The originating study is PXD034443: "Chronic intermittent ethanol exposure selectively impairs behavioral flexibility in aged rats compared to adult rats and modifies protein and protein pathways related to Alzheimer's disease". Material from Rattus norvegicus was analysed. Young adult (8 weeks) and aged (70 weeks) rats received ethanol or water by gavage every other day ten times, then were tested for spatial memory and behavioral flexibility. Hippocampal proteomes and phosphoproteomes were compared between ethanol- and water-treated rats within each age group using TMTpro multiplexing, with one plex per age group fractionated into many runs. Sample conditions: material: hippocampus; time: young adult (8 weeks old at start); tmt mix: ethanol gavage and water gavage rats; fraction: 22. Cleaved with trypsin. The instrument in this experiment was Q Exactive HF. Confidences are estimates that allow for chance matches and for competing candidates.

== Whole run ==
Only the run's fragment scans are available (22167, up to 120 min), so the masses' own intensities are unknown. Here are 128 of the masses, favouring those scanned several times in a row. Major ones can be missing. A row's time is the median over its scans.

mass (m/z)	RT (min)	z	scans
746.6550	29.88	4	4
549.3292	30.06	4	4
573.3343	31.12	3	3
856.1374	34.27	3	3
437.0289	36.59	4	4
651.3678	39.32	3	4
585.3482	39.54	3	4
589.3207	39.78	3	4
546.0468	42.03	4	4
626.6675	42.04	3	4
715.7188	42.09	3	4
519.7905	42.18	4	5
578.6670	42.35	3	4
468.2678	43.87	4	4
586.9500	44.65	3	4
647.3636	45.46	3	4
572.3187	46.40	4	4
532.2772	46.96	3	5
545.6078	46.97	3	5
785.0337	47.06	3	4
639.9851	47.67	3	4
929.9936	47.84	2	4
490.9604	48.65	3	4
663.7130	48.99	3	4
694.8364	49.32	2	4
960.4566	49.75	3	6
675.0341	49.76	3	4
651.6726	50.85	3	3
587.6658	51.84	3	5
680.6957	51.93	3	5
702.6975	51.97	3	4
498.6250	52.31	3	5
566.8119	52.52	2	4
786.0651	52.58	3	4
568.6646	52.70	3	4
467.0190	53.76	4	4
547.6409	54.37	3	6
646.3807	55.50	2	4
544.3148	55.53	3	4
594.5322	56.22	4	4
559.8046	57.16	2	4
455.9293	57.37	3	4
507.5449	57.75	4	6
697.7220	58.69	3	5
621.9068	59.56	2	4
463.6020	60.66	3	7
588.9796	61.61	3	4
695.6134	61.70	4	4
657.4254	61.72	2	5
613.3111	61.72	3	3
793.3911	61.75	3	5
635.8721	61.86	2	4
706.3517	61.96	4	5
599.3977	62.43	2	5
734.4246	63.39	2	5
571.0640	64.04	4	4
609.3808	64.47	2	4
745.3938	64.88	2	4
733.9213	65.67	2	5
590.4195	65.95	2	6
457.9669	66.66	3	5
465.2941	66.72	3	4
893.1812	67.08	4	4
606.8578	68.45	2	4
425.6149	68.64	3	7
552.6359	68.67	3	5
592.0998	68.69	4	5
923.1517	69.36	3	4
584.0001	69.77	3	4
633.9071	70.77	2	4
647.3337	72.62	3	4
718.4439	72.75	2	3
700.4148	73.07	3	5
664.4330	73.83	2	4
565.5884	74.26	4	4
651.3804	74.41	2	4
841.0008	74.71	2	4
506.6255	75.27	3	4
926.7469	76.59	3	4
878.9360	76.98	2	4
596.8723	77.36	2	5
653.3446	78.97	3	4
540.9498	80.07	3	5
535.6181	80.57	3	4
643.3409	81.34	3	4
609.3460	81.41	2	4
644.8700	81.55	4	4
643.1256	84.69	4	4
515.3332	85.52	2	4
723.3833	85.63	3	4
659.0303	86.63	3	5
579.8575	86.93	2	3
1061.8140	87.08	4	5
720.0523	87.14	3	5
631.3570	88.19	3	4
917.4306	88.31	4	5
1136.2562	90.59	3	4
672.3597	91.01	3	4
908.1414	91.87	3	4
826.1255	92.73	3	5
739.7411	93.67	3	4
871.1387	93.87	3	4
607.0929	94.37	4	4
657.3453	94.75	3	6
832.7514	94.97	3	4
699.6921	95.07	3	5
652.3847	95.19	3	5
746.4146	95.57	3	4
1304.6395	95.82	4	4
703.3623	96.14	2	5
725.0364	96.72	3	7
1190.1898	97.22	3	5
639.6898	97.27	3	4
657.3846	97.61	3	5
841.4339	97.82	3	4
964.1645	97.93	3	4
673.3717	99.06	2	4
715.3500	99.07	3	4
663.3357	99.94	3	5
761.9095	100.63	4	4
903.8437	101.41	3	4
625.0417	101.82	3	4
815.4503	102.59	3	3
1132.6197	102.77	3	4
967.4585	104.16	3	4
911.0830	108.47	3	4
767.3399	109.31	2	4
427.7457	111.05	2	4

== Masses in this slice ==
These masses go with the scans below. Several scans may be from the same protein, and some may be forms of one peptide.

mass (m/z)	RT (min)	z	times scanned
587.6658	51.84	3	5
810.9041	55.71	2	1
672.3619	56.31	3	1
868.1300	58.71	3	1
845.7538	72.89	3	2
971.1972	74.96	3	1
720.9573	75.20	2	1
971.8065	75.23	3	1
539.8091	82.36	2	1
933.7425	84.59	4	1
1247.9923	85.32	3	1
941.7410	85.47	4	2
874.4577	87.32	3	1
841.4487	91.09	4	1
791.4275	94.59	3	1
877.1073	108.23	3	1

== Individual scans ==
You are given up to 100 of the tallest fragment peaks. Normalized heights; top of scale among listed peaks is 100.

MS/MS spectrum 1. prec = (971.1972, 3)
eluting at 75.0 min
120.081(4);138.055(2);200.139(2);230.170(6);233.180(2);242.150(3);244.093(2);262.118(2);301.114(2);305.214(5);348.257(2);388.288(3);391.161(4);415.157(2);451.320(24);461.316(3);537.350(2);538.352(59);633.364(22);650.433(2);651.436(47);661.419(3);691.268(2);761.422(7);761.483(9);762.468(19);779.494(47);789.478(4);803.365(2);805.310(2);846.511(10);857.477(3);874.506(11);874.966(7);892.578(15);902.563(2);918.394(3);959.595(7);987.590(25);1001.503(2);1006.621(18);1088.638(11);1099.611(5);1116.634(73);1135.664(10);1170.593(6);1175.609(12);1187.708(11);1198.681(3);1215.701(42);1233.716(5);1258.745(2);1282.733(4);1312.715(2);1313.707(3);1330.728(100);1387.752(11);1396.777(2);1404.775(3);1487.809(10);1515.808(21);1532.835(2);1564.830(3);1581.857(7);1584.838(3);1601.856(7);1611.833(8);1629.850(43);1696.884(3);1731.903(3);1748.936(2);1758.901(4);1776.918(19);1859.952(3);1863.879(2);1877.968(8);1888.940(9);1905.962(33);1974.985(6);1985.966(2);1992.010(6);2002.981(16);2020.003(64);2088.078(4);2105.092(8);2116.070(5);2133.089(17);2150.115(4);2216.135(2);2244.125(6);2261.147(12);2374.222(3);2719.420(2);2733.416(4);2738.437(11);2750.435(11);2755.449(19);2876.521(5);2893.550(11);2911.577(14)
Assigned peaks: 120.08 = Imm-F; 242.15 = QI internal; 244.09 = DQ internal; 262.12 = NF internal; 301.11 = GDQ internal; 305.21 = whole tag; 391.16 = NFE internal; 415.16 = N(deam)GQN internal; 451.32 = y1; 461.32 = b1; 538.35 = y2; 633.36 = b3; 651.44 = y3; 761.42 = b4; 761.48 = y4-H2O; 762.47 = y4-NH3; 779.49 = y4; 846.51 = a5; 857.48 = b5-NH3; 874.51 = b5; 892.58 = y5; 959.60 = a6; 987.59 = b6; 1001.50 = b15-H2O(2+); 1006.62 = y6; 1088.64 = a7; 1099.61 = b7-NH3; 1116.63 = b7; 1135.66 = y7; 1187.71 = a8; 1198.68 = b8-NH3; 1215.70 = b8; 1282.73 = y8; 1312.72 = b9-H2O; 1313.71 = b9-NH3; 1330.73 = b9; 1387.75 = b10; 1396.78 = y9; 1487.81 = a11; 1515.81 = b11; 1564.83 = y11-NH3; 1581.86 = y11; 1601.86 = a12; 1611.83 = b12-H2O; 1629.85 = b12; 1696.88 = y12; 1748.94 = a13; 1758.90 = b13-H2O; 1776.92 = b13; 1877.97 = a14; 1888.94 = b14-NH3; 1905.96 = b14; 1992.01 = a15; 2002.98 = b15-NH3; 2020.00 = b15; 2105.09 = a16; 2116.07 = b16-NH3; 2133.09 = b16; 2244.13 = b17-NH3; 2261.15 = b17; 2374.22 = b18; 2911.58 = parent
Call: (tmtpro)-RGDQILEVN(deam)GQNFENIQLSK(tmtpro)
Match confidence: confident, 99%

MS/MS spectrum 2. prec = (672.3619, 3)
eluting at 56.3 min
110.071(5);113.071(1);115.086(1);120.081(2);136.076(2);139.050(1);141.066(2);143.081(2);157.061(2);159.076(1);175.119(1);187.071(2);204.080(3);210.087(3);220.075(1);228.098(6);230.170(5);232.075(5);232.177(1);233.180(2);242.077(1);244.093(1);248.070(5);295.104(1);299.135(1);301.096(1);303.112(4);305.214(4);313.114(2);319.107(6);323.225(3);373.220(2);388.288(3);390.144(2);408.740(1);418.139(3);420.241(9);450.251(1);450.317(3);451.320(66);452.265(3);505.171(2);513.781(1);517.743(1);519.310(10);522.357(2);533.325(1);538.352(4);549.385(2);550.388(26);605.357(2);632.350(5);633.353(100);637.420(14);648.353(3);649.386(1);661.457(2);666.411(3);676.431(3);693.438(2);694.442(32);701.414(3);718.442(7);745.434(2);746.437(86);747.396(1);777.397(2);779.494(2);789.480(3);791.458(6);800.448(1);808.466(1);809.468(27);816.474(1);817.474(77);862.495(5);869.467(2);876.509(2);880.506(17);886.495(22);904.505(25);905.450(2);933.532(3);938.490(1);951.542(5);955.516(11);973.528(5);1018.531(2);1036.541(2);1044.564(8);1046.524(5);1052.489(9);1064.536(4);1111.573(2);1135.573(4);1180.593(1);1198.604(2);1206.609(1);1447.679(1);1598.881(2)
Assigned peaks: 115.09 = AA-CO internal; 141.07 = AS-H2O internal; 143.08 = AA internal; 159.08 = AS internal; 187.07 = AD internal; 204.08 = C(cam)A-CO internal; 220.08 = SC(cam)-CO internal; 232.08 = C(cam)A internal; 244.09 = ADG internal; 248.07 = SC(cam) internal; 301.10 = ASC(cam)-H2O internal; 303.11 = C(cam)AA internal; 305.21 = whole tag; 319.11 = ASC(cam) internal; 390.14 = ASC(cam)A internal; 418.14 = C(cam)AAD internal; 420.24 = b1; 451.32 = y1; 519.31 = b2; 550.39 = y2; 605.36 = a3; 633.35 = b3; 637.42 = y3; 676.43 = y4-H2O; 694.44 = y4; 718.44 = a4; 746.44 = b4; 789.48 = a5; 791.46 = y5-H2O; 800.45 = b5-NH3; 809.47 = y5; 817.47 = b5; 862.50 = y6-H2O; 876.51 = a6; 880.51 = y6; 886.50 = b6-H2O; 904.51 = b6; 933.53 = y7-H2O; 951.54 = y7; 1036.54 = a7; 1046.52 = b7-H2O; 1064.54 = b7; 1111.57 = y8; 1135.57 = b8; 1180.59 = y9-H2O; 1198.60 = y9; 1206.61 = b9; 1447.68 = b12-H2O
Call: (tmtpro)-DVNLASC(cam)AADGSVK(tmtpro)
Match confidence: confident, 99%

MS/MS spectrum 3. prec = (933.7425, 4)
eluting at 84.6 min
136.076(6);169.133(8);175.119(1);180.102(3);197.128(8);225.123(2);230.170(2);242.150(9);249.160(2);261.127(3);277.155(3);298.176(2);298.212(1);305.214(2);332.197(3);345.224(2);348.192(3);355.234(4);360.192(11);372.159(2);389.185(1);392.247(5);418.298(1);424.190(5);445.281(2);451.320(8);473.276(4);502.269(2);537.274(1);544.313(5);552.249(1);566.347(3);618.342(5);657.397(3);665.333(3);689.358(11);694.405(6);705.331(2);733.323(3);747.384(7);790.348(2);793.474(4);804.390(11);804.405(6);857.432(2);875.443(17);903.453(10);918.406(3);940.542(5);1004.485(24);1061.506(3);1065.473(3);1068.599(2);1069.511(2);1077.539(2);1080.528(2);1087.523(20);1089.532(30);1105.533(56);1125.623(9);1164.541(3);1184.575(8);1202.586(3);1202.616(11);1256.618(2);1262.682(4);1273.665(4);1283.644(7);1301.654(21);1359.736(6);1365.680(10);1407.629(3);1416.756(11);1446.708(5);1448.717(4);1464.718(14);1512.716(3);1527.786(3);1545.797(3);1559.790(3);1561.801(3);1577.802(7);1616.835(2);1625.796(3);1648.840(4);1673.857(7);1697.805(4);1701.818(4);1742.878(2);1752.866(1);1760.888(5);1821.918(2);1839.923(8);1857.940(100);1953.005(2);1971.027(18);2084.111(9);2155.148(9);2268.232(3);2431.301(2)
Assigned peaks: 136.08 = Imm-Y; 169.13 = PV-CO internal; 197.13 = PV internal; 249.16 = YL-CO internal; 277.16 = YL internal; 298.18 = TPV internal; 298.21 = LAL internal; 305.21 = whole tag; 348.19 = YLA internal; 360.19 = PVY internal; 392.25 = b1; 451.32 = y1; 473.28 = PVYL internal; 544.31 = PVYLA internal; 566.35 = y2; 618.34 = b3; 657.40 = PVYLAL internal; 694.41 = y3; 747.38 = b4; 793.47 = y4; 804.41 = b5; 857.43 = b6-H2O; 875.44 = b6; 940.54 = y5; 1004.49 = b7; 1068.60 = y6; 1077.54 = a8; 1087.52 = b8-H2O; 1105.53 = b8; 1125.62 = y7; 1184.58 = b9-H2O; 1202.59 = b9; 1262.68 = y8; 1273.67 = a10; 1283.64 = b10-H2O; 1301.65 = b10; 1359.74 = y9; 1416.76 = y10; 1446.71 = b11-H2O; 1464.72 = b11; 1527.79 = y11-H2O; 1545.80 = y11; 1559.79 = b12-H2O; 1577.80 = b12; 1616.84 = y12; 1648.84 = b13; 1673.86 = y13; 1742.88 = y14-H2O; 1760.89 = y14; 1839.92 = y15-H2O; 1857.94 = y15; 1953.01 = y16-H2O; 1971.03 = y16; 2084.11 = y17; 2155.15 = y18; 2268.23 = y19; 2431.30 = y20
Call: (tmtpro)-SPEEGAETPVYLALLPSGAEGPHGQFVQDK(tmtpro)
Match confidence: confident, 99%

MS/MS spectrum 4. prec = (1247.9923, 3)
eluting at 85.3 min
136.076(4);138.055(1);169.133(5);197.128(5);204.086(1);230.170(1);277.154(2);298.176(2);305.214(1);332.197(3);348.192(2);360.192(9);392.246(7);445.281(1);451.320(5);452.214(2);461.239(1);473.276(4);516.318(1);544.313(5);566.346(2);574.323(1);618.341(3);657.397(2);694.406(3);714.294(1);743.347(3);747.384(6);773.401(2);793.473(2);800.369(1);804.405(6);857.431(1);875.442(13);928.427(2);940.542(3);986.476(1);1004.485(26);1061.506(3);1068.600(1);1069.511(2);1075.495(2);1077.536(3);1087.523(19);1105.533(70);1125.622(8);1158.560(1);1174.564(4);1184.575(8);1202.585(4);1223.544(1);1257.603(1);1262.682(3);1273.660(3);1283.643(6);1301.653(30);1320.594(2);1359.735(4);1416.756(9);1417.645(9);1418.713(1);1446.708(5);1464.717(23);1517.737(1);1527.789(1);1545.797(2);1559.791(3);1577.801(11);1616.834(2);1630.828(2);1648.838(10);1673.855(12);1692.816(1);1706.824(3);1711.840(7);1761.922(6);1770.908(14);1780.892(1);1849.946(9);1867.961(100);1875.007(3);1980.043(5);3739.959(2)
Assigned peaks: 136.08 = Imm-Y; 169.13 = PV-CO internal; 197.13 = PV internal; 277.15 = YL internal; 298.18 = TPV internal; 305.21 = whole tag; 348.19 = YLA internal; 360.19 = PVY internal; 392.25 = b1; 451.32 = y1; 452.21 = PPGAE internal; 461.24 = TPVY internal; 473.28 = PVYL internal; 544.31 = PVYLA internal; 566.35 = y2; 618.34 = b3; 657.40 = PVYLAL internal; 694.41 = y3; 747.38 = b4; 773.40 = y11(2+); 793.47 = y4; 804.41 = b5; 857.43 = b6-H2O; 875.44 = b6; 940.54 = y5; 986.48 = b7-H2O; 1004.49 = b7; 1068.60 = y6; 1077.54 = a8; 1087.52 = b8-H2O; 1105.53 = b8; 1125.62 = y7; 1184.58 = b9-H2O; 1202.59 = b9; 1262.68 = y8; 1273.66 = a10; 1283.64 = b10-H2O; 1301.65 = b10; 1359.74 = y9; 1416.76 = y10; 1446.71 = b11-H2O; 1464.72 = b11; 1527.79 = y11-H2O; 1545.80 = y11; 1559.79 = b12-H2O; 1577.80 = b12; 1616.83 = y12; 1630.83 = b13-H2O; 1648.84 = b13; 1673.86 = y13; 1761.92 = b14; 1770.91 = y14; 1849.95 = y15-H2O; 1867.96 = y15; 1875.01 = b15
Call: (tmtpro)-SPEEGAETPVYLALLPPGAEGPHGQFVQDK(tmtpro)
Match confidence: confident, 99%

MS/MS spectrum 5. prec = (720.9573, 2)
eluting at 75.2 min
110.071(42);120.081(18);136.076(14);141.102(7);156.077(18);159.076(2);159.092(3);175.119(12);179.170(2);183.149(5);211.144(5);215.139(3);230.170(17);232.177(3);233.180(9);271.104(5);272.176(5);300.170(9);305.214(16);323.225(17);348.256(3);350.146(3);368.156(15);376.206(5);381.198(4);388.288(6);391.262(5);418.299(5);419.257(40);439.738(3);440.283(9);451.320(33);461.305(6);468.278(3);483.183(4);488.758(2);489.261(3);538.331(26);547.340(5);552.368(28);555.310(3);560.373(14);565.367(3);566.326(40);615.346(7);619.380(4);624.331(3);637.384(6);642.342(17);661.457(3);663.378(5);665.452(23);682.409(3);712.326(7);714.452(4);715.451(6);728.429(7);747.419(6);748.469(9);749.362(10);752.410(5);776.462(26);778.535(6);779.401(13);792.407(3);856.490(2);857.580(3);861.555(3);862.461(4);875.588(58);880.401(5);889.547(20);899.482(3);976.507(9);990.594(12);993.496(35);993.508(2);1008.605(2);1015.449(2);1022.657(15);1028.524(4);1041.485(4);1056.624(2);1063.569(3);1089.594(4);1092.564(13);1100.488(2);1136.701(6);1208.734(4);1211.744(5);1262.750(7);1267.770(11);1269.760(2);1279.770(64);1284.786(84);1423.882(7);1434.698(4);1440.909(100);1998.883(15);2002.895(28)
Assigned peaks: 120.08 = Imm-F; 305.21 = whole tag; 391.26 = a1; 419.26 = b1; 451.32 = y1; 538.33 = a2; 552.37 = y2; 566.33 = b2; 663.38 = b3; 665.45 = y3; 748.47 = a4; 776.46 = b4; 778.54 = y4; 857.58 = y5-H2O; 861.56 = a5; 875.59 = y5; 889.55 = b5; 990.59 = b6; 1022.66 = y6; 1440.91 = parent
Call: (tmtpro)-NFPLLTK(tmtpro)
Match confidence: confident, 99%

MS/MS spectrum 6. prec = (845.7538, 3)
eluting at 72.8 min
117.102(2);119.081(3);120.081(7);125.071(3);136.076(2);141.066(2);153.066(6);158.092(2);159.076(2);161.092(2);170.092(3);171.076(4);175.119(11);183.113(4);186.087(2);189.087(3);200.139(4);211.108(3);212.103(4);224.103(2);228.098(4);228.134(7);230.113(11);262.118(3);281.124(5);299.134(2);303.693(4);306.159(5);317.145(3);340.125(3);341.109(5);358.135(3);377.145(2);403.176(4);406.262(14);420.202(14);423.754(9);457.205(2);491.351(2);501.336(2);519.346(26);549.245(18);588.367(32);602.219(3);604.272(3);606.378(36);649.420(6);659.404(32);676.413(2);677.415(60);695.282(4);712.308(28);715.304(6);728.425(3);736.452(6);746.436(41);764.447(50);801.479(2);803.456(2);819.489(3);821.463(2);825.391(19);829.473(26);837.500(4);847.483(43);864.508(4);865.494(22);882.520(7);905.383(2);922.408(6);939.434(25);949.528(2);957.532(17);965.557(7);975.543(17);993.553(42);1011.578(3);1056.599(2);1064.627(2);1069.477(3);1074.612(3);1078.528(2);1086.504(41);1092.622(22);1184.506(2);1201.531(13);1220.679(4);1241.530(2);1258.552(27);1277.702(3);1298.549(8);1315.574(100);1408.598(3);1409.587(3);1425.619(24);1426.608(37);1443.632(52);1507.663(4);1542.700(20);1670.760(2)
Assigned peaks: 120.08 = Imm-F; 136.08 = Imm-Y; 141.07 = SA-H2O internal; 158.09 = y1-NH3; 159.08 = SA internal; 161.09 = ST-CO internal; 171.08 = ST-H2O internal; 175.12 = y1; 186.09 = QG internal; 189.09 = ST internal; 200.14 = QV-CO internal; 212.10 = TQ-H2O internal; 228.13 = QV internal; 230.11 = TQ internal; 262.12 = FN internal; 299.13 = STQ-H2O internal; 306.16 = y2; 317.15 = STQ internal; 358.14 = QGGD internal; 377.15 = DFN internal; 403.18 = y3-NH3; 406.26 = b1; 420.20 = y3; 491.35 = a2; 501.34 = b2-H2O; 519.35 = b2; 549.25 = y4; 588.37 = b3-H2O; 606.38 = b3; 649.42 = a4; 659.40 = b4-H2O; 677.42 = b4; 695.28 = y5-NH3; 712.31 = y5; 736.45 = a5; 746.44 = b5-H2O; 764.45 = b5; 825.39 = y6; 837.50 = a6; 847.48 = b6-H2O; 865.49 = b6; 922.41 = y7-NH3; 939.43 = y7; 965.56 = a7; 975.54 = b7-H2O; 993.55 = b7; 1064.63 = a8; 1069.48 = y8-NH3; 1074.61 = b8-H2O; 1086.50 = y8; 1092.62 = b8; 1184.51 = y9-NH3; 1201.53 = y9; 1220.68 = b9; 1241.53 = y10-NH3; 1258.55 = y10; 1277.70 = b10; 1298.55 = y11-NH3; 1315.57 = y11; 1425.62 = y12-H2O; 1426.61 = y12-NH3; 1443.63 = y12; 1542.70 = y13; 1670.76 = y14
Call: (tmtpro)-TISASTQVQGGDFNLYENMR
Match confidence: confident, 99%

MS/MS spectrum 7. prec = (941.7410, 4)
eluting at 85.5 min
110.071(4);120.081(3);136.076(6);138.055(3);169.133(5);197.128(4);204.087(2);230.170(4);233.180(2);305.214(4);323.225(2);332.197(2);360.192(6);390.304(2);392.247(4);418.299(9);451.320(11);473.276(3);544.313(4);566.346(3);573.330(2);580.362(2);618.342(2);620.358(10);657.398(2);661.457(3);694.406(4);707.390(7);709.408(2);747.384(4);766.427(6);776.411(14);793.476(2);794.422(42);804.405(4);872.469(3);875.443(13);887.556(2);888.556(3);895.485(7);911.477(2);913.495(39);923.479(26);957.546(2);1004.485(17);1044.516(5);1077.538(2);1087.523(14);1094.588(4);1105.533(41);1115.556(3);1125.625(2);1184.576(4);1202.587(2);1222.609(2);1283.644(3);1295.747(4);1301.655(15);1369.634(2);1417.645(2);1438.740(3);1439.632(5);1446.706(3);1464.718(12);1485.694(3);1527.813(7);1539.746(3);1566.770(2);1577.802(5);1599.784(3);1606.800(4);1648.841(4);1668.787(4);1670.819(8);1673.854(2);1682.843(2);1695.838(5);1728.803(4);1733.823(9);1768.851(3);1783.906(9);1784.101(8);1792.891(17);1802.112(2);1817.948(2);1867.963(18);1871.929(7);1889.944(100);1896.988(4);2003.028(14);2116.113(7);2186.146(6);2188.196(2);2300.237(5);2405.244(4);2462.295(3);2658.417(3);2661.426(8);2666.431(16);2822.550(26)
Against scan 4, this peptide measures about 21.98 Da heavier. Recurring here: that scan's b11, b12, b13, y1, y2, y3, y4 and y7. Shifted by that mass: that scan's y13 to 1695.84, y14 to 1792.89, y15 to 1889.94.
Assigned peaks: 110.07 = Imm-H; 120.08 = Imm-F; 136.08 = Imm-Y; 169.13 = PV-CO internal; 197.13 = PV internal; 305.21 = whole tag; 360.19 = PVY internal; 392.25 = b1; 451.32 = y1; 473.28 = PVYL internal; 544.31 = PVYLA internal; 566.35 = y2; 618.34 = b3; 657.40 = PVYLAL internal; 694.41 = y3; 747.38 = b4; 776.41 = a5; 793.48 = y4; 804.41 = b5; 875.44 = b6; 1004.49 = b7; 1077.54 = a8; 1087.52 = b8-H2O; 1105.53 = b8; 1125.63 = y7; 1184.58 = b9-H2O; 1202.59 = b9; 1283.64 = b10-H2O; 1301.66 = b10; 1446.71 = b11-H2O; 1464.72 = b11; 1577.80 = b12; 1648.84 = b13; 1695.84 = y13; 1792.89 = y14; 1871.93 = y15-H2O; 1889.94 = y15; 2003.03 = y16; 2116.11 = y17; 2300.24 = y19
Call: (tmtpro)-SPEEGAETPVYLALLPPGAEGPHGQFVQDK(tmtpro) + a sodium ion in place of a proton (+21.982 Da) (site open)
Match confidence: fairly confident, 90%

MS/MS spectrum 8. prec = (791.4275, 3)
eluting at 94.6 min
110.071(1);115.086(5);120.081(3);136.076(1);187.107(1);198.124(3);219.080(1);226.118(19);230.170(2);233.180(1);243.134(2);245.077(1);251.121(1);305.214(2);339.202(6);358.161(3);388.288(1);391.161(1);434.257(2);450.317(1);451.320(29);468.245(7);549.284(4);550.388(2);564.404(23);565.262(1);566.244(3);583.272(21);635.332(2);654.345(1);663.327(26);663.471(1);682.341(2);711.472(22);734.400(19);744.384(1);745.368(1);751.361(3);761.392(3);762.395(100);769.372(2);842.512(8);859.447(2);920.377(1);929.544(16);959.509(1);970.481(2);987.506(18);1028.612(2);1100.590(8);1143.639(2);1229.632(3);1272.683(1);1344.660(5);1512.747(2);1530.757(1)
Assigned peaks: 120.08 = Imm-F; 187.11 = VS internal; 198.12 = PQ-CO internal; 219.08 = SM internal; 226.12 = PQ internal; 243.13 = LE internal; 245.08 = ED internal; 305.21 = whole tag; 339.20 = PQL internal; 358.16 = LED internal; 434.26 = b1; 451.32 = y1; 468.25 = PQLE internal; 549.28 = b2; 564.40 = y2; 583.27 = PQLED internal; 635.33 = a3; 663.33 = b3; 682.34 = PQLEDV internal; 711.47 = y3; 734.40 = a4; 744.38 = b4-H2O; 745.37 = b4-NH3; 762.40 = b4; 842.51 = y4; 859.45 = b5; 929.54 = y5; 959.51 = a6; 970.48 = b6-NH3; 987.51 = b6; 1028.61 = y6; 1100.59 = b7; 1143.64 = y7; 1229.63 = b8; 1272.68 = y8; 1344.66 = b9; 1512.75 = b11-H2O; 1530.76 = b11
Call: (tmtpro)-EDNVPQLEDVSMFLK(tmtpro)
Match confidence: confident, 99%

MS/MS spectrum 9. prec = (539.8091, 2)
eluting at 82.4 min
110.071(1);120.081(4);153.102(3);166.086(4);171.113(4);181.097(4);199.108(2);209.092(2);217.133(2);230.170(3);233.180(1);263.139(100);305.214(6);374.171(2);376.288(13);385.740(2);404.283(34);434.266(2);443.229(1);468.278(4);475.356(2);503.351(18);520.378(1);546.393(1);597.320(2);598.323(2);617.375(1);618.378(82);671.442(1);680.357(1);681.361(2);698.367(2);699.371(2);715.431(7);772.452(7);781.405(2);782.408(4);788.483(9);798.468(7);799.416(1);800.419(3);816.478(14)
Assigned peaks: 120.08 = Imm-F; 166.09 = y1; 171.11 = PT-CO internal; 181.10 = PT-H2O internal; 199.11 = PT internal; 263.14 = y2; 305.21 = whole tag; 376.29 = a1; 404.28 = b1; 443.23 = y4-H2O; 475.36 = a2; 503.35 = b2; 618.38 = b3; 715.43 = b4; 788.48 = a5; 798.47 = b5-H2O; 816.48 = b5
Call: (tmtpro)-VVDPTPF
Match confidence: confident, 99%

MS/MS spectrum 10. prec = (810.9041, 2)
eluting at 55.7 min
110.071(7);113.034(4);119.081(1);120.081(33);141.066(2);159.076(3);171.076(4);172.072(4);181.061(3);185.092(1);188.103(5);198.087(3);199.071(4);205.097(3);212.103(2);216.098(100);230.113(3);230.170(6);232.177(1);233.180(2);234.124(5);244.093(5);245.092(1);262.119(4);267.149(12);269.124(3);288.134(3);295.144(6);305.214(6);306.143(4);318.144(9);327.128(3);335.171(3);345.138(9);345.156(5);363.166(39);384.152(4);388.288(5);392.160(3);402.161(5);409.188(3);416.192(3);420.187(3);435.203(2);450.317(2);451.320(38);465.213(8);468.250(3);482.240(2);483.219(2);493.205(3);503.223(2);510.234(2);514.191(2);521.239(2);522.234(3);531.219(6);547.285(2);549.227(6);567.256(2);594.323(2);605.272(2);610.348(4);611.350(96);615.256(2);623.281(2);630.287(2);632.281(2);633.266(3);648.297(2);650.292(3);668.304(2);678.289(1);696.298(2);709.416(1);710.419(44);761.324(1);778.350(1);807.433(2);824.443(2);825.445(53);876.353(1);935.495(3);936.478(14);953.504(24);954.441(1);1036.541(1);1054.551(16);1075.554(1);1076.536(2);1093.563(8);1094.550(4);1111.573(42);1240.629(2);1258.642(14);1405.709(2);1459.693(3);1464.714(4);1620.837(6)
Assigned peaks: 120.08 = Imm-F; 141.07 = GT-H2O internal; 159.08 = GT internal; 188.10 = a2; 198.09 = b2-H2O; 199.07 = b2-NH3; 205.10 = FG internal; 212.10 = TQ-H2O internal; 216.10 = b2; 230.11 = TQ internal; 234.12 = NF-CO internal; 244.09 = QD internal; 262.12 = NF internal; 267.15 = FF-CO internal; 288.13 = FGT-H2O internal; 295.14 = FF internal; 305.21 = whole tag; 306.14 = FGT internal; 327.13 = TQD-H2O internal; 335.17 = a3; 345.14 = TQD internal; 345.16 = b3-H2O; 363.17 = b3; 402.16 = GTQD internal; 409.19 = NFF internal; 451.32 = y1; 468.25 = y5-H2O(2+); 482.24 = a4; 493.21 = b4-NH3; 510.23 = b4; 547.29 = y7-H2O(2+); 567.26 = b5; 594.32 = y2-NH3; 611.35 = y2; 650.29 = b6-H2O; 668.30 = b6; 710.42 = y3; 778.35 = b7-H2O; 807.43 = y4-H2O; 825.45 = y4; 935.50 = y5-H2O; 936.48 = y5-NH3; 953.50 = y5; 1036.54 = y6-H2O; 1054.55 = y6; 1093.56 = y7-H2O; 1094.55 = y7-NH3; 1111.57 = y7; 1240.63 = y8-H2O; 1258.64 = y8; 1405.71 = y9
Call: TNFFGTQDVC(cam)K(tmtpro)
Match confidence: confident, 99%

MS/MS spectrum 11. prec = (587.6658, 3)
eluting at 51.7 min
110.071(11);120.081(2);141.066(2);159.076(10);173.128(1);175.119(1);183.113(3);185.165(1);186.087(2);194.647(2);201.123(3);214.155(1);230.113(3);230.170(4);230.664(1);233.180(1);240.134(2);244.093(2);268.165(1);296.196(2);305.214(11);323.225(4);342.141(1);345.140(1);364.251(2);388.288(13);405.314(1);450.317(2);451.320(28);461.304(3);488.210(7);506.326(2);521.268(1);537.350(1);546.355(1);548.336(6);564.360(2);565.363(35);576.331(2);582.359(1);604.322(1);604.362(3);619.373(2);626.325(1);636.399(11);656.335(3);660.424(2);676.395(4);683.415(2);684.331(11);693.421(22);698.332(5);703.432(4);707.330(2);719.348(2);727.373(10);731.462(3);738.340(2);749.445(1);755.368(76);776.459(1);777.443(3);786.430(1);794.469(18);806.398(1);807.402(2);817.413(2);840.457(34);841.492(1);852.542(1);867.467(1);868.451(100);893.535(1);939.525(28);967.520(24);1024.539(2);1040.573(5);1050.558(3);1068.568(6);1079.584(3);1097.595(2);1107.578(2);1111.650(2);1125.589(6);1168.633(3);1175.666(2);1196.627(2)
Assigned peaks: 141.07 = TG-H2O internal; 159.08 = TG internal; 173.13 = VT-CO internal; 183.11 = VT-H2O internal; 186.09 = AN internal; 201.12 = VT internal; 230.11 = TGA internal; 268.17 = PVA internal; 305.21 = whole tag; 451.32 = y1; 488.21 = b4; 548.34 = y2-NH3; 565.36 = y2; 619.37 = y3-NH3; 636.40 = y3; 656.34 = a6; 676.40 = y4-NH3; 684.33 = b6; 693.42 = y4; 727.37 = a7; 738.34 = b7-NH3; 755.37 = b7; 776.46 = y5-H2O; 777.44 = y5-NH3; 794.47 = y5; 840.46 = a8; 868.45 = b8; 893.54 = y6; 939.53 = a9; 967.52 = b9; 1040.57 = a10; 1050.56 = b10-H2O; 1068.57 = b10; 1097.60 = a11; 1107.58 = b11-H2O; 1125.59 = b11; 1168.63 = a12; 1196.63 = b12
Call: (ac)-SSDRPVALVTGANK(tmtpro)
Match confidence: confident, 99%

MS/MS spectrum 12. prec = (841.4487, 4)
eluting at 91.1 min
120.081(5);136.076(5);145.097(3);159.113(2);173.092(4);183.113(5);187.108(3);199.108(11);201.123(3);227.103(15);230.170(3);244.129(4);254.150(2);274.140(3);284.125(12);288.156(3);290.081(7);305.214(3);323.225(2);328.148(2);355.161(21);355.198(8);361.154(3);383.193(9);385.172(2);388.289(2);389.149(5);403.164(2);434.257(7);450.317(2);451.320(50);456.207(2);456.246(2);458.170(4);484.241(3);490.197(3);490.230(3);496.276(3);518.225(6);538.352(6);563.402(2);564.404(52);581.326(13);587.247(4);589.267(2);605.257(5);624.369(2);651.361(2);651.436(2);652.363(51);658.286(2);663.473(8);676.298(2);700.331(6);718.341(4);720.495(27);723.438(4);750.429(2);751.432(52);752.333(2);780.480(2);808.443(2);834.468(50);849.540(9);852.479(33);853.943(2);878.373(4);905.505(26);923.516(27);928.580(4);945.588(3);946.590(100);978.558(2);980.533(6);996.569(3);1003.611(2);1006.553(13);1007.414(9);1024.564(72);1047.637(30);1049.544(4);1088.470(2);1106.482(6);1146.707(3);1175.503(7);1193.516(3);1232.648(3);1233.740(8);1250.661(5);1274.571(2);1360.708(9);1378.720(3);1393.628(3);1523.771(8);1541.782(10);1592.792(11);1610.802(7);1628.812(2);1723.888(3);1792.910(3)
Assigned peaks: 120.08 = Imm-F; 136.08 = Imm-Y; 145.10 = TA-CO internal; 159.11 = VS-CO internal; 173.09 = TA internal; 183.11 = VT-H2O internal; 187.11 = VS internal; 199.11 = TP internal; 201.12 = VT internal; 227.10 = PE internal; 274.14 = TAT internal; 284.13 = PEG internal; 288.16 = SVT internal; 290.08 = C(cam)E internal; 305.21 = whole tag; 328.15 = TPE internal; 355.16 = PEQ internal; 361.15 = SLC(cam) internal; 383.19 = PEGV internal; 385.17 = TPEG internal; 389.15 = C(cam)EV internal; 403.16 = LC(cam)E internal; 434.26 = b1; 451.32 = y1; 456.21 = TPEQ internal; 490.20 = SLC(cam)E internal; 496.28 = PEGVI internal; 518.23 = PEQY internal; 564.40 = y2; 581.33 = b2; 605.26 = PEQYS internal; 624.37 = a3; 652.36 = b3; 663.47 = y3; 718.34 = PEQYSL internal; 720.50 = y4; 723.44 = a4; 751.43 = b4; 834.47 = b5-H2O; 849.54 = y5; 852.48 = b5; 905.51 = b6-H2O; 923.52 = b6; 928.58 = y6-H2O; 946.59 = y6; 996.57 = a7; 1006.55 = b7-H2O; 1024.56 = b7; 1047.64 = y7; 1146.71 = y8; 1232.65 = b9-H2O; 1233.74 = y9; 1250.66 = b9; 1360.71 = b10-H2O; 1378.72 = b10; 1523.77 = b11-H2O; 1541.78 = b11; 1610.80 = b12-H2O; 1628.81 = b12; 1723.89 = b13-H2O
Call: (tmtpro)-EFAVTATPEQYSLC(cam)EVSVTPEGVIK(tmtpro)
Match confidence: confident, 99%

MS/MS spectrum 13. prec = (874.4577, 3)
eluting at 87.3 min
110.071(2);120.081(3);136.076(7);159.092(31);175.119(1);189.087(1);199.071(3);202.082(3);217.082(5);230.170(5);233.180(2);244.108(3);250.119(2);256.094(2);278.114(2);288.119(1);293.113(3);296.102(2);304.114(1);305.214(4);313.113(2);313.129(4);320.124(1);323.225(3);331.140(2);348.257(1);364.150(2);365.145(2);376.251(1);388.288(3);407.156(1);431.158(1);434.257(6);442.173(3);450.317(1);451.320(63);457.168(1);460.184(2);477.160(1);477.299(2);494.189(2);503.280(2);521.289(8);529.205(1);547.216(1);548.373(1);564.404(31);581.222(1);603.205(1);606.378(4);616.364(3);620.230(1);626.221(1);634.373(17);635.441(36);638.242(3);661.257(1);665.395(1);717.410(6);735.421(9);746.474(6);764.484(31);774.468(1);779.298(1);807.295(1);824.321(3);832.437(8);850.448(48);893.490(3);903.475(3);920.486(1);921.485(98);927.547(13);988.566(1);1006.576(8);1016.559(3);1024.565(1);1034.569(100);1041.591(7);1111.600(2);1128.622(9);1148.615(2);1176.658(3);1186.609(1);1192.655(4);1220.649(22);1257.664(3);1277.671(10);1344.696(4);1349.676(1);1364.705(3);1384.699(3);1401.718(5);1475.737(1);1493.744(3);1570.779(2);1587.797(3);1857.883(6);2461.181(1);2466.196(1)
Assigned peaks: 136.08 = Imm-Y; 159.09 = Imm-W; 189.09 = TD-CO internal; 199.07 = TD-H2O internal; 202.08 = SN internal; 217.08 = TD internal; 244.11 = WG internal; 250.12 = NY-CO internal; 278.11 = NY internal; 288.12 = TDA internal; 293.11 = YE internal; 304.11 = SES internal; 305.21 = whole tag; 313.13 = WGS-H2O internal; 331.14 = WGS internal; 364.15 = YEA internal; 365.15 = SNY internal; 407.16 = NYE internal; 434.26 = b1; 451.32 = y1; 460.18 = WGSE internal; 494.19 = ESNY internal; 503.28 = b2-H2O; 521.29 = b2; 564.40 = y2; 606.38 = a3; 616.36 = b3-H2O; 634.37 = b3; 635.44 = y3; 717.41 = b4-H2O; 735.42 = b4; 746.47 = y4-H2O; 764.48 = y4; 832.44 = b5-H2O; 850.45 = b5; 893.49 = a6; 903.48 = b6-H2O; 921.49 = b6; 927.55 = y5; 1006.58 = a7; 1016.56 = b7-H2O; 1024.57 = y6-NH3; 1034.57 = b7; 1041.59 = y6; 1111.60 = y7-NH3; 1128.62 = y7; 1192.66 = a8; 1220.65 = b8; 1257.66 = y8; 1277.67 = b9; 1344.70 = y9; 1364.71 = b10; 1384.70 = y10-NH3; 1401.72 = y10; 1475.74 = b11-H2O; 1493.74 = b11; 1570.78 = y11-NH3; 1587.80 = y11; 1857.88 = b14
Call: (tmtpro)-ESITDAIWGSESNYEAIK(tmtpro)
Match confidence: confident, 99%

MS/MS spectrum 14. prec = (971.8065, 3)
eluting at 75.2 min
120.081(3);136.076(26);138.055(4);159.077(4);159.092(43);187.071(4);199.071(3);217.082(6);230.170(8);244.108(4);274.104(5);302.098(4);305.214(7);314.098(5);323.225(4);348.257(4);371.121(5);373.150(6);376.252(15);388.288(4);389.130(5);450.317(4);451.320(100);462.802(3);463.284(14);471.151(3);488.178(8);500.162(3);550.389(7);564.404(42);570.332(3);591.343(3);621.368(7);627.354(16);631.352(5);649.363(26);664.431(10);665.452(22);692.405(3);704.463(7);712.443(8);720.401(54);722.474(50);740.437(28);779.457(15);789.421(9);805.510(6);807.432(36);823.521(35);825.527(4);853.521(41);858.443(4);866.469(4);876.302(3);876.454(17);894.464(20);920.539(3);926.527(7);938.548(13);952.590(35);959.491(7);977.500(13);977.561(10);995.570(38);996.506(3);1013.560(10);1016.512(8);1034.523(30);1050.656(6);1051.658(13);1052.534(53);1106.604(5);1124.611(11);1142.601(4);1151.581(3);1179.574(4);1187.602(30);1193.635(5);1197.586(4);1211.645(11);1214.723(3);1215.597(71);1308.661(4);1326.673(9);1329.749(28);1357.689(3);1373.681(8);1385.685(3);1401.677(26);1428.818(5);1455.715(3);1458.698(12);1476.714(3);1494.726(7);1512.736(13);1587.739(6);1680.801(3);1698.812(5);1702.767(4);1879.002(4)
Assigned peaks: 136.08 = Imm-Y; 159.08 = AS internal; 159.09 = Imm-W; 187.07 = GE internal; 199.07 = SE-H2O internal; 217.08 = SE internal; 244.11 = WG internal; 274.10 = SEG internal; 302.10 = GED internal; 305.21 = whole tag; 348.26 = a1; 373.15 = WGE internal; 376.25 = b1; 389.13 = GEDS internal; 451.32 = y1; 463.28 = b2; 488.18 = WGED internal; 564.40 = y2; 621.37 = a3; 631.35 = b3-H2O; 649.36 = b3; 665.45 = y3; 692.41 = a4; 704.46 = y4-H2O; 720.40 = b4; 722.47 = y4; 789.42 = b5-H2O; 805.51 = y5-H2O; 807.43 = b5; 823.52 = y5; 866.47 = a6; 876.45 = b6-H2O; 894.46 = b6; 920.54 = y6-H2O; 938.55 = y6; 977.50 = b7-H2O; 977.56 = y7-H2O; 995.57 = y7; 1034.52 = b8-H2O; 1052.53 = b8; 1106.60 = y8-H2O; 1124.61 = y8; 1187.60 = a9; 1193.64 = y9-H2O; 1197.59 = b9-H2O; 1211.65 = y9; 1215.60 = b9; 1308.66 = y10-H2O; 1326.67 = y10; 1373.68 = a10; 1401.68 = b10; 1455.72 = y11; 1458.70 = b11; 1494.73 = y12-H2O; 1512.74 = y12; 1587.74 = b12; 1680.80 = y13-H2O; 1698.81 = y13; 1702.77 = b13
Call: (tmtpro)-ASWASSTGYWGEDSEGDTGTIK(tmtpro)
Match confidence: confident, 99%

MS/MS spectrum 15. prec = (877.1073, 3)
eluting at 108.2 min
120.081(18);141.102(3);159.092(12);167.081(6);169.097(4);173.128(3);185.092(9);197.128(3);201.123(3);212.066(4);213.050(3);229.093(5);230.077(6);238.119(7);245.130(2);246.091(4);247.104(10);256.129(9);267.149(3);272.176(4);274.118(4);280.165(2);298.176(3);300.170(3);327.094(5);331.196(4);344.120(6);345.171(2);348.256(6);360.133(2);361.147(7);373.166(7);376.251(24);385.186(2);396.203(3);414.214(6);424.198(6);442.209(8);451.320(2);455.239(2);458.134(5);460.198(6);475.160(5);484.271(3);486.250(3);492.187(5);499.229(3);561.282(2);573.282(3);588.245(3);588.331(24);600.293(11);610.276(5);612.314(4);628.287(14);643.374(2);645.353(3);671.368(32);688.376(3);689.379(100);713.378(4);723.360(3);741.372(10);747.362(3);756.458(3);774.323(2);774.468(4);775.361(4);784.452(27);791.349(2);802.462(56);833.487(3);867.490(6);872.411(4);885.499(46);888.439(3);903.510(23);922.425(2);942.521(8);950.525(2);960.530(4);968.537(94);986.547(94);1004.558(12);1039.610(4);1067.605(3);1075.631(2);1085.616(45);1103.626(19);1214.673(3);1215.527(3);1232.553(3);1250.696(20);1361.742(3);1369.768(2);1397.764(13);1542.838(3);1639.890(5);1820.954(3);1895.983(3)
Assigned peaks: 120.08 = Imm-F; 141.10 = PA-CO internal; 159.09 = Imm-W; 169.10 = PA internal; 173.13 = TV-CO internal; 201.12 = TV internal; 229.09 = y2-H2O; 230.08 = y2-NH3; 238.12 = PAS-H2O internal; 245.13 = FP internal; 246.09 = MN internal; 247.10 = y2; 256.13 = PAS internal; 272.18 = WI-CO internal; 274.12 = SW internal; 300.17 = WI internal; 344.12 = y3-NH3; 345.17 = WW-CO internal; 348.26 = a1; 360.13 = MNN internal; 361.15 = y3; 373.17 = WW internal; 376.25 = b1; 442.21 = PASW internal; 460.20 = SWW internal; 475.16 = y4-NH3; 486.25 = WWI internal; 492.19 = y4; 573.28 = SWWI internal; 588.25 = y5-NH3; 588.33 = b3; 628.29 = PASWW internal; 671.37 = b4-H2O; 689.38 = b4; 741.37 = PASWWI internal; 774.32 = y6-NH3; 774.47 = a5; 784.45 = b5-H2O; 791.35 = y6; 802.46 = b5; 885.50 = b6-H2O; 903.51 = b6; 986.55 = b7-H2O; 1004.56 = b7; 1075.63 = a8; 1085.62 = b8-H2O; 1103.63 = b8; 1215.53 = y10-NH3; 1232.55 = y10; 1250.70 = b9; 1369.77 = a10; 1397.76 = b10; 1820.95 = b14-H2O
Call: (tmtpro)-APDTLTTVFFPASWWIMNNN
Match confidence: confident, 99%

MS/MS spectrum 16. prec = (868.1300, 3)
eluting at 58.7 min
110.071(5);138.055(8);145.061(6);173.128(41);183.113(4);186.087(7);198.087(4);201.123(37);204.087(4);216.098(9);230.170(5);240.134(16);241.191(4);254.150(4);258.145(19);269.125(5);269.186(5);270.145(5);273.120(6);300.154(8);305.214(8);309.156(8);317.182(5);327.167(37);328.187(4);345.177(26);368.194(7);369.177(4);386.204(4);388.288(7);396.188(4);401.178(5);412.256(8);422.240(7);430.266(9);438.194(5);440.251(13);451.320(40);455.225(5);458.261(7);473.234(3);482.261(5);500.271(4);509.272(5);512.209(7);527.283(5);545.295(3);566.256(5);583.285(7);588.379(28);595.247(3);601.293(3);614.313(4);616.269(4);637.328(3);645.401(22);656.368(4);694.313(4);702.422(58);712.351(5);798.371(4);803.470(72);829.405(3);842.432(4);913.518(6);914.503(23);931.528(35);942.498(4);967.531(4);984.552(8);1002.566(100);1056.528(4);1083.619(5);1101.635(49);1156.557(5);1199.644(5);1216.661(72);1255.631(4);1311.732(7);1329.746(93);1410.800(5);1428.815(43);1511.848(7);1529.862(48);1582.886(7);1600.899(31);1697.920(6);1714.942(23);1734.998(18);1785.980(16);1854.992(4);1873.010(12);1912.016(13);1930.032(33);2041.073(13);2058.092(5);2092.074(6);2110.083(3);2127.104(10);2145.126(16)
Assigned peaks: 110.07 = Imm-H; 145.06 = GS internal; 173.13 = a2; 183.11 = b2-H2O; 186.09 = QG internal; 198.09 = SQ-H2O internal; 201.12 = b2; 216.10 = SQ internal; 240.13 = b3-H2O; 258.15 = b3; 273.12 = SQG internal; 305.21 = whole tag; 317.18 = a4; 327.17 = b4-H2O; 328.19 = VLD internal; 345.18 = b4; 386.20 = LSQG internal; 430.27 = a5; 440.25 = b5-H2O; 451.32 = y1; 458.26 = b5; 527.28 = b6-H2O; 545.30 = b6; 588.38 = y2; 645.40 = y3; 656.37 = y10-H2O(2+); 702.42 = y4; 803.47 = y5; 913.52 = y6-H2O; 914.50 = y6-NH3; 931.53 = y6; 984.55 = y7-H2O; 1002.57 = y7; 1083.62 = y8-H2O; 1101.64 = y8; 1156.56 = b13-H2O; 1199.64 = y9-NH3; 1216.66 = y9; 1255.63 = b14-H2O; 1311.73 = y10-H2O; 1329.75 = y10; 1410.80 = y11-H2O; 1428.82 = y11; 1511.85 = y12-H2O; 1529.86 = y12; 1582.89 = y13-H2O; 1600.90 = y13; 1697.92 = y14-NH3; 1714.94 = y14; 1785.98 = y15; 1854.99 = y16-H2O; 1873.01 = y16; 1912.02 = y17-H2O; 1930.03 = y17; 2041.07 = y18-NH3; 2058.09 = y18; 2127.10 = y19-H2O; 2145.13 = y19
Call: SLGSLSQGSANATVLDVAQTGGHK(tmtpro)
Match confidence: confident, 99%

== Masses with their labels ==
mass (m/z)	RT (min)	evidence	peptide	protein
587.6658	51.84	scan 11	(ac)-SSDRPVALVTGANK(tmtpro)	Cbr1
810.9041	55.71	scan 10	TNFFGTQDVC(cam)K(tmtpro)	Cbr1
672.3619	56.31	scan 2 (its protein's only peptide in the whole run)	(tmtpro)-DVNLASC(cam)AADGSVK(tmtpro)	Prpf4 (rests on one peptide)
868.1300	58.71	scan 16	SLGSLSQGSANATVLDVAQTGGHK(tmtpro)	Rapgef2
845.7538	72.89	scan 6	(tmtpro)-TISASTQVQGGDFNLYENMR	Dpysl5
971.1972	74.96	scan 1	(tmtpro)-RGDQILEVN(deam)GQNFENIQLSK(tmtpro)	Rapgef2
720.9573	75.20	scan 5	(tmtpro)-NFPLLTK(tmtpro)	Tph2
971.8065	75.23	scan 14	(tmtpro)-ASWASSTGYWGEDSEGDTGTIK(tmtpro)	Rapgef2
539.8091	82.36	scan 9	(tmtpro)-VVDPTPF	Cbr1
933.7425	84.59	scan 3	(tmtpro)-SPEEGAETPVYLALLPSGAEGPHGQFVQDK(tmtpro)	a variant or close relative of Cbr1
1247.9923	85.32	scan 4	(tmtpro)-SPEEGAETPVYLALLPPGAEGPHGQFVQDK(tmtpro)	Cbr1
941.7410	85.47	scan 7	(tmtpro)-SPEEGAETPVYLALLPPGAEGPHGQFVQDK(tmtpro) with a sodium ion in place of a proton (+21.982 Da); the site is not settled	Cbr1
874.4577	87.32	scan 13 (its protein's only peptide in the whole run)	(tmtpro)-ESITDAIWGSESNYEAIK(tmtpro)	Nup133 (rests on one peptide)
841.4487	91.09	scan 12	(tmtpro)-EFAVTATPEQYSLC(cam)EVSVTPEGVIK(tmtpro)	Rapgef2
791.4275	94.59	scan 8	(tmtpro)-EDNVPQLEDVSMFLK(tmtpro)	Tph2
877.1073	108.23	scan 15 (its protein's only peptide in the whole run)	(tmtpro)-APDTLTTVFFPASWWIMNNN	Necab3 (rests on one peptide)

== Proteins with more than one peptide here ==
- Scans 1, 12, 14 and 16: 4 peptides of Rap guanine nucleotide exchange factor 2 (Rapgef2, F1M386). These scans cover residues 429-448, 640-664, 930-953 and 1323-1344 of its 1496 residues.
- Scans 3, 4, 7, 9, 10 and 11: 5 peptides of Carbonyl reductase [NADPH] 1 (Cbr1, P47727) or of its close relatives.
- Scans 5 and 8: 2 peptides of Tryptophan 5-hydroxylase 2 (Tph2, Q8CGU9). These scans cover residues 237-243 and 249-263 of its 485 residues.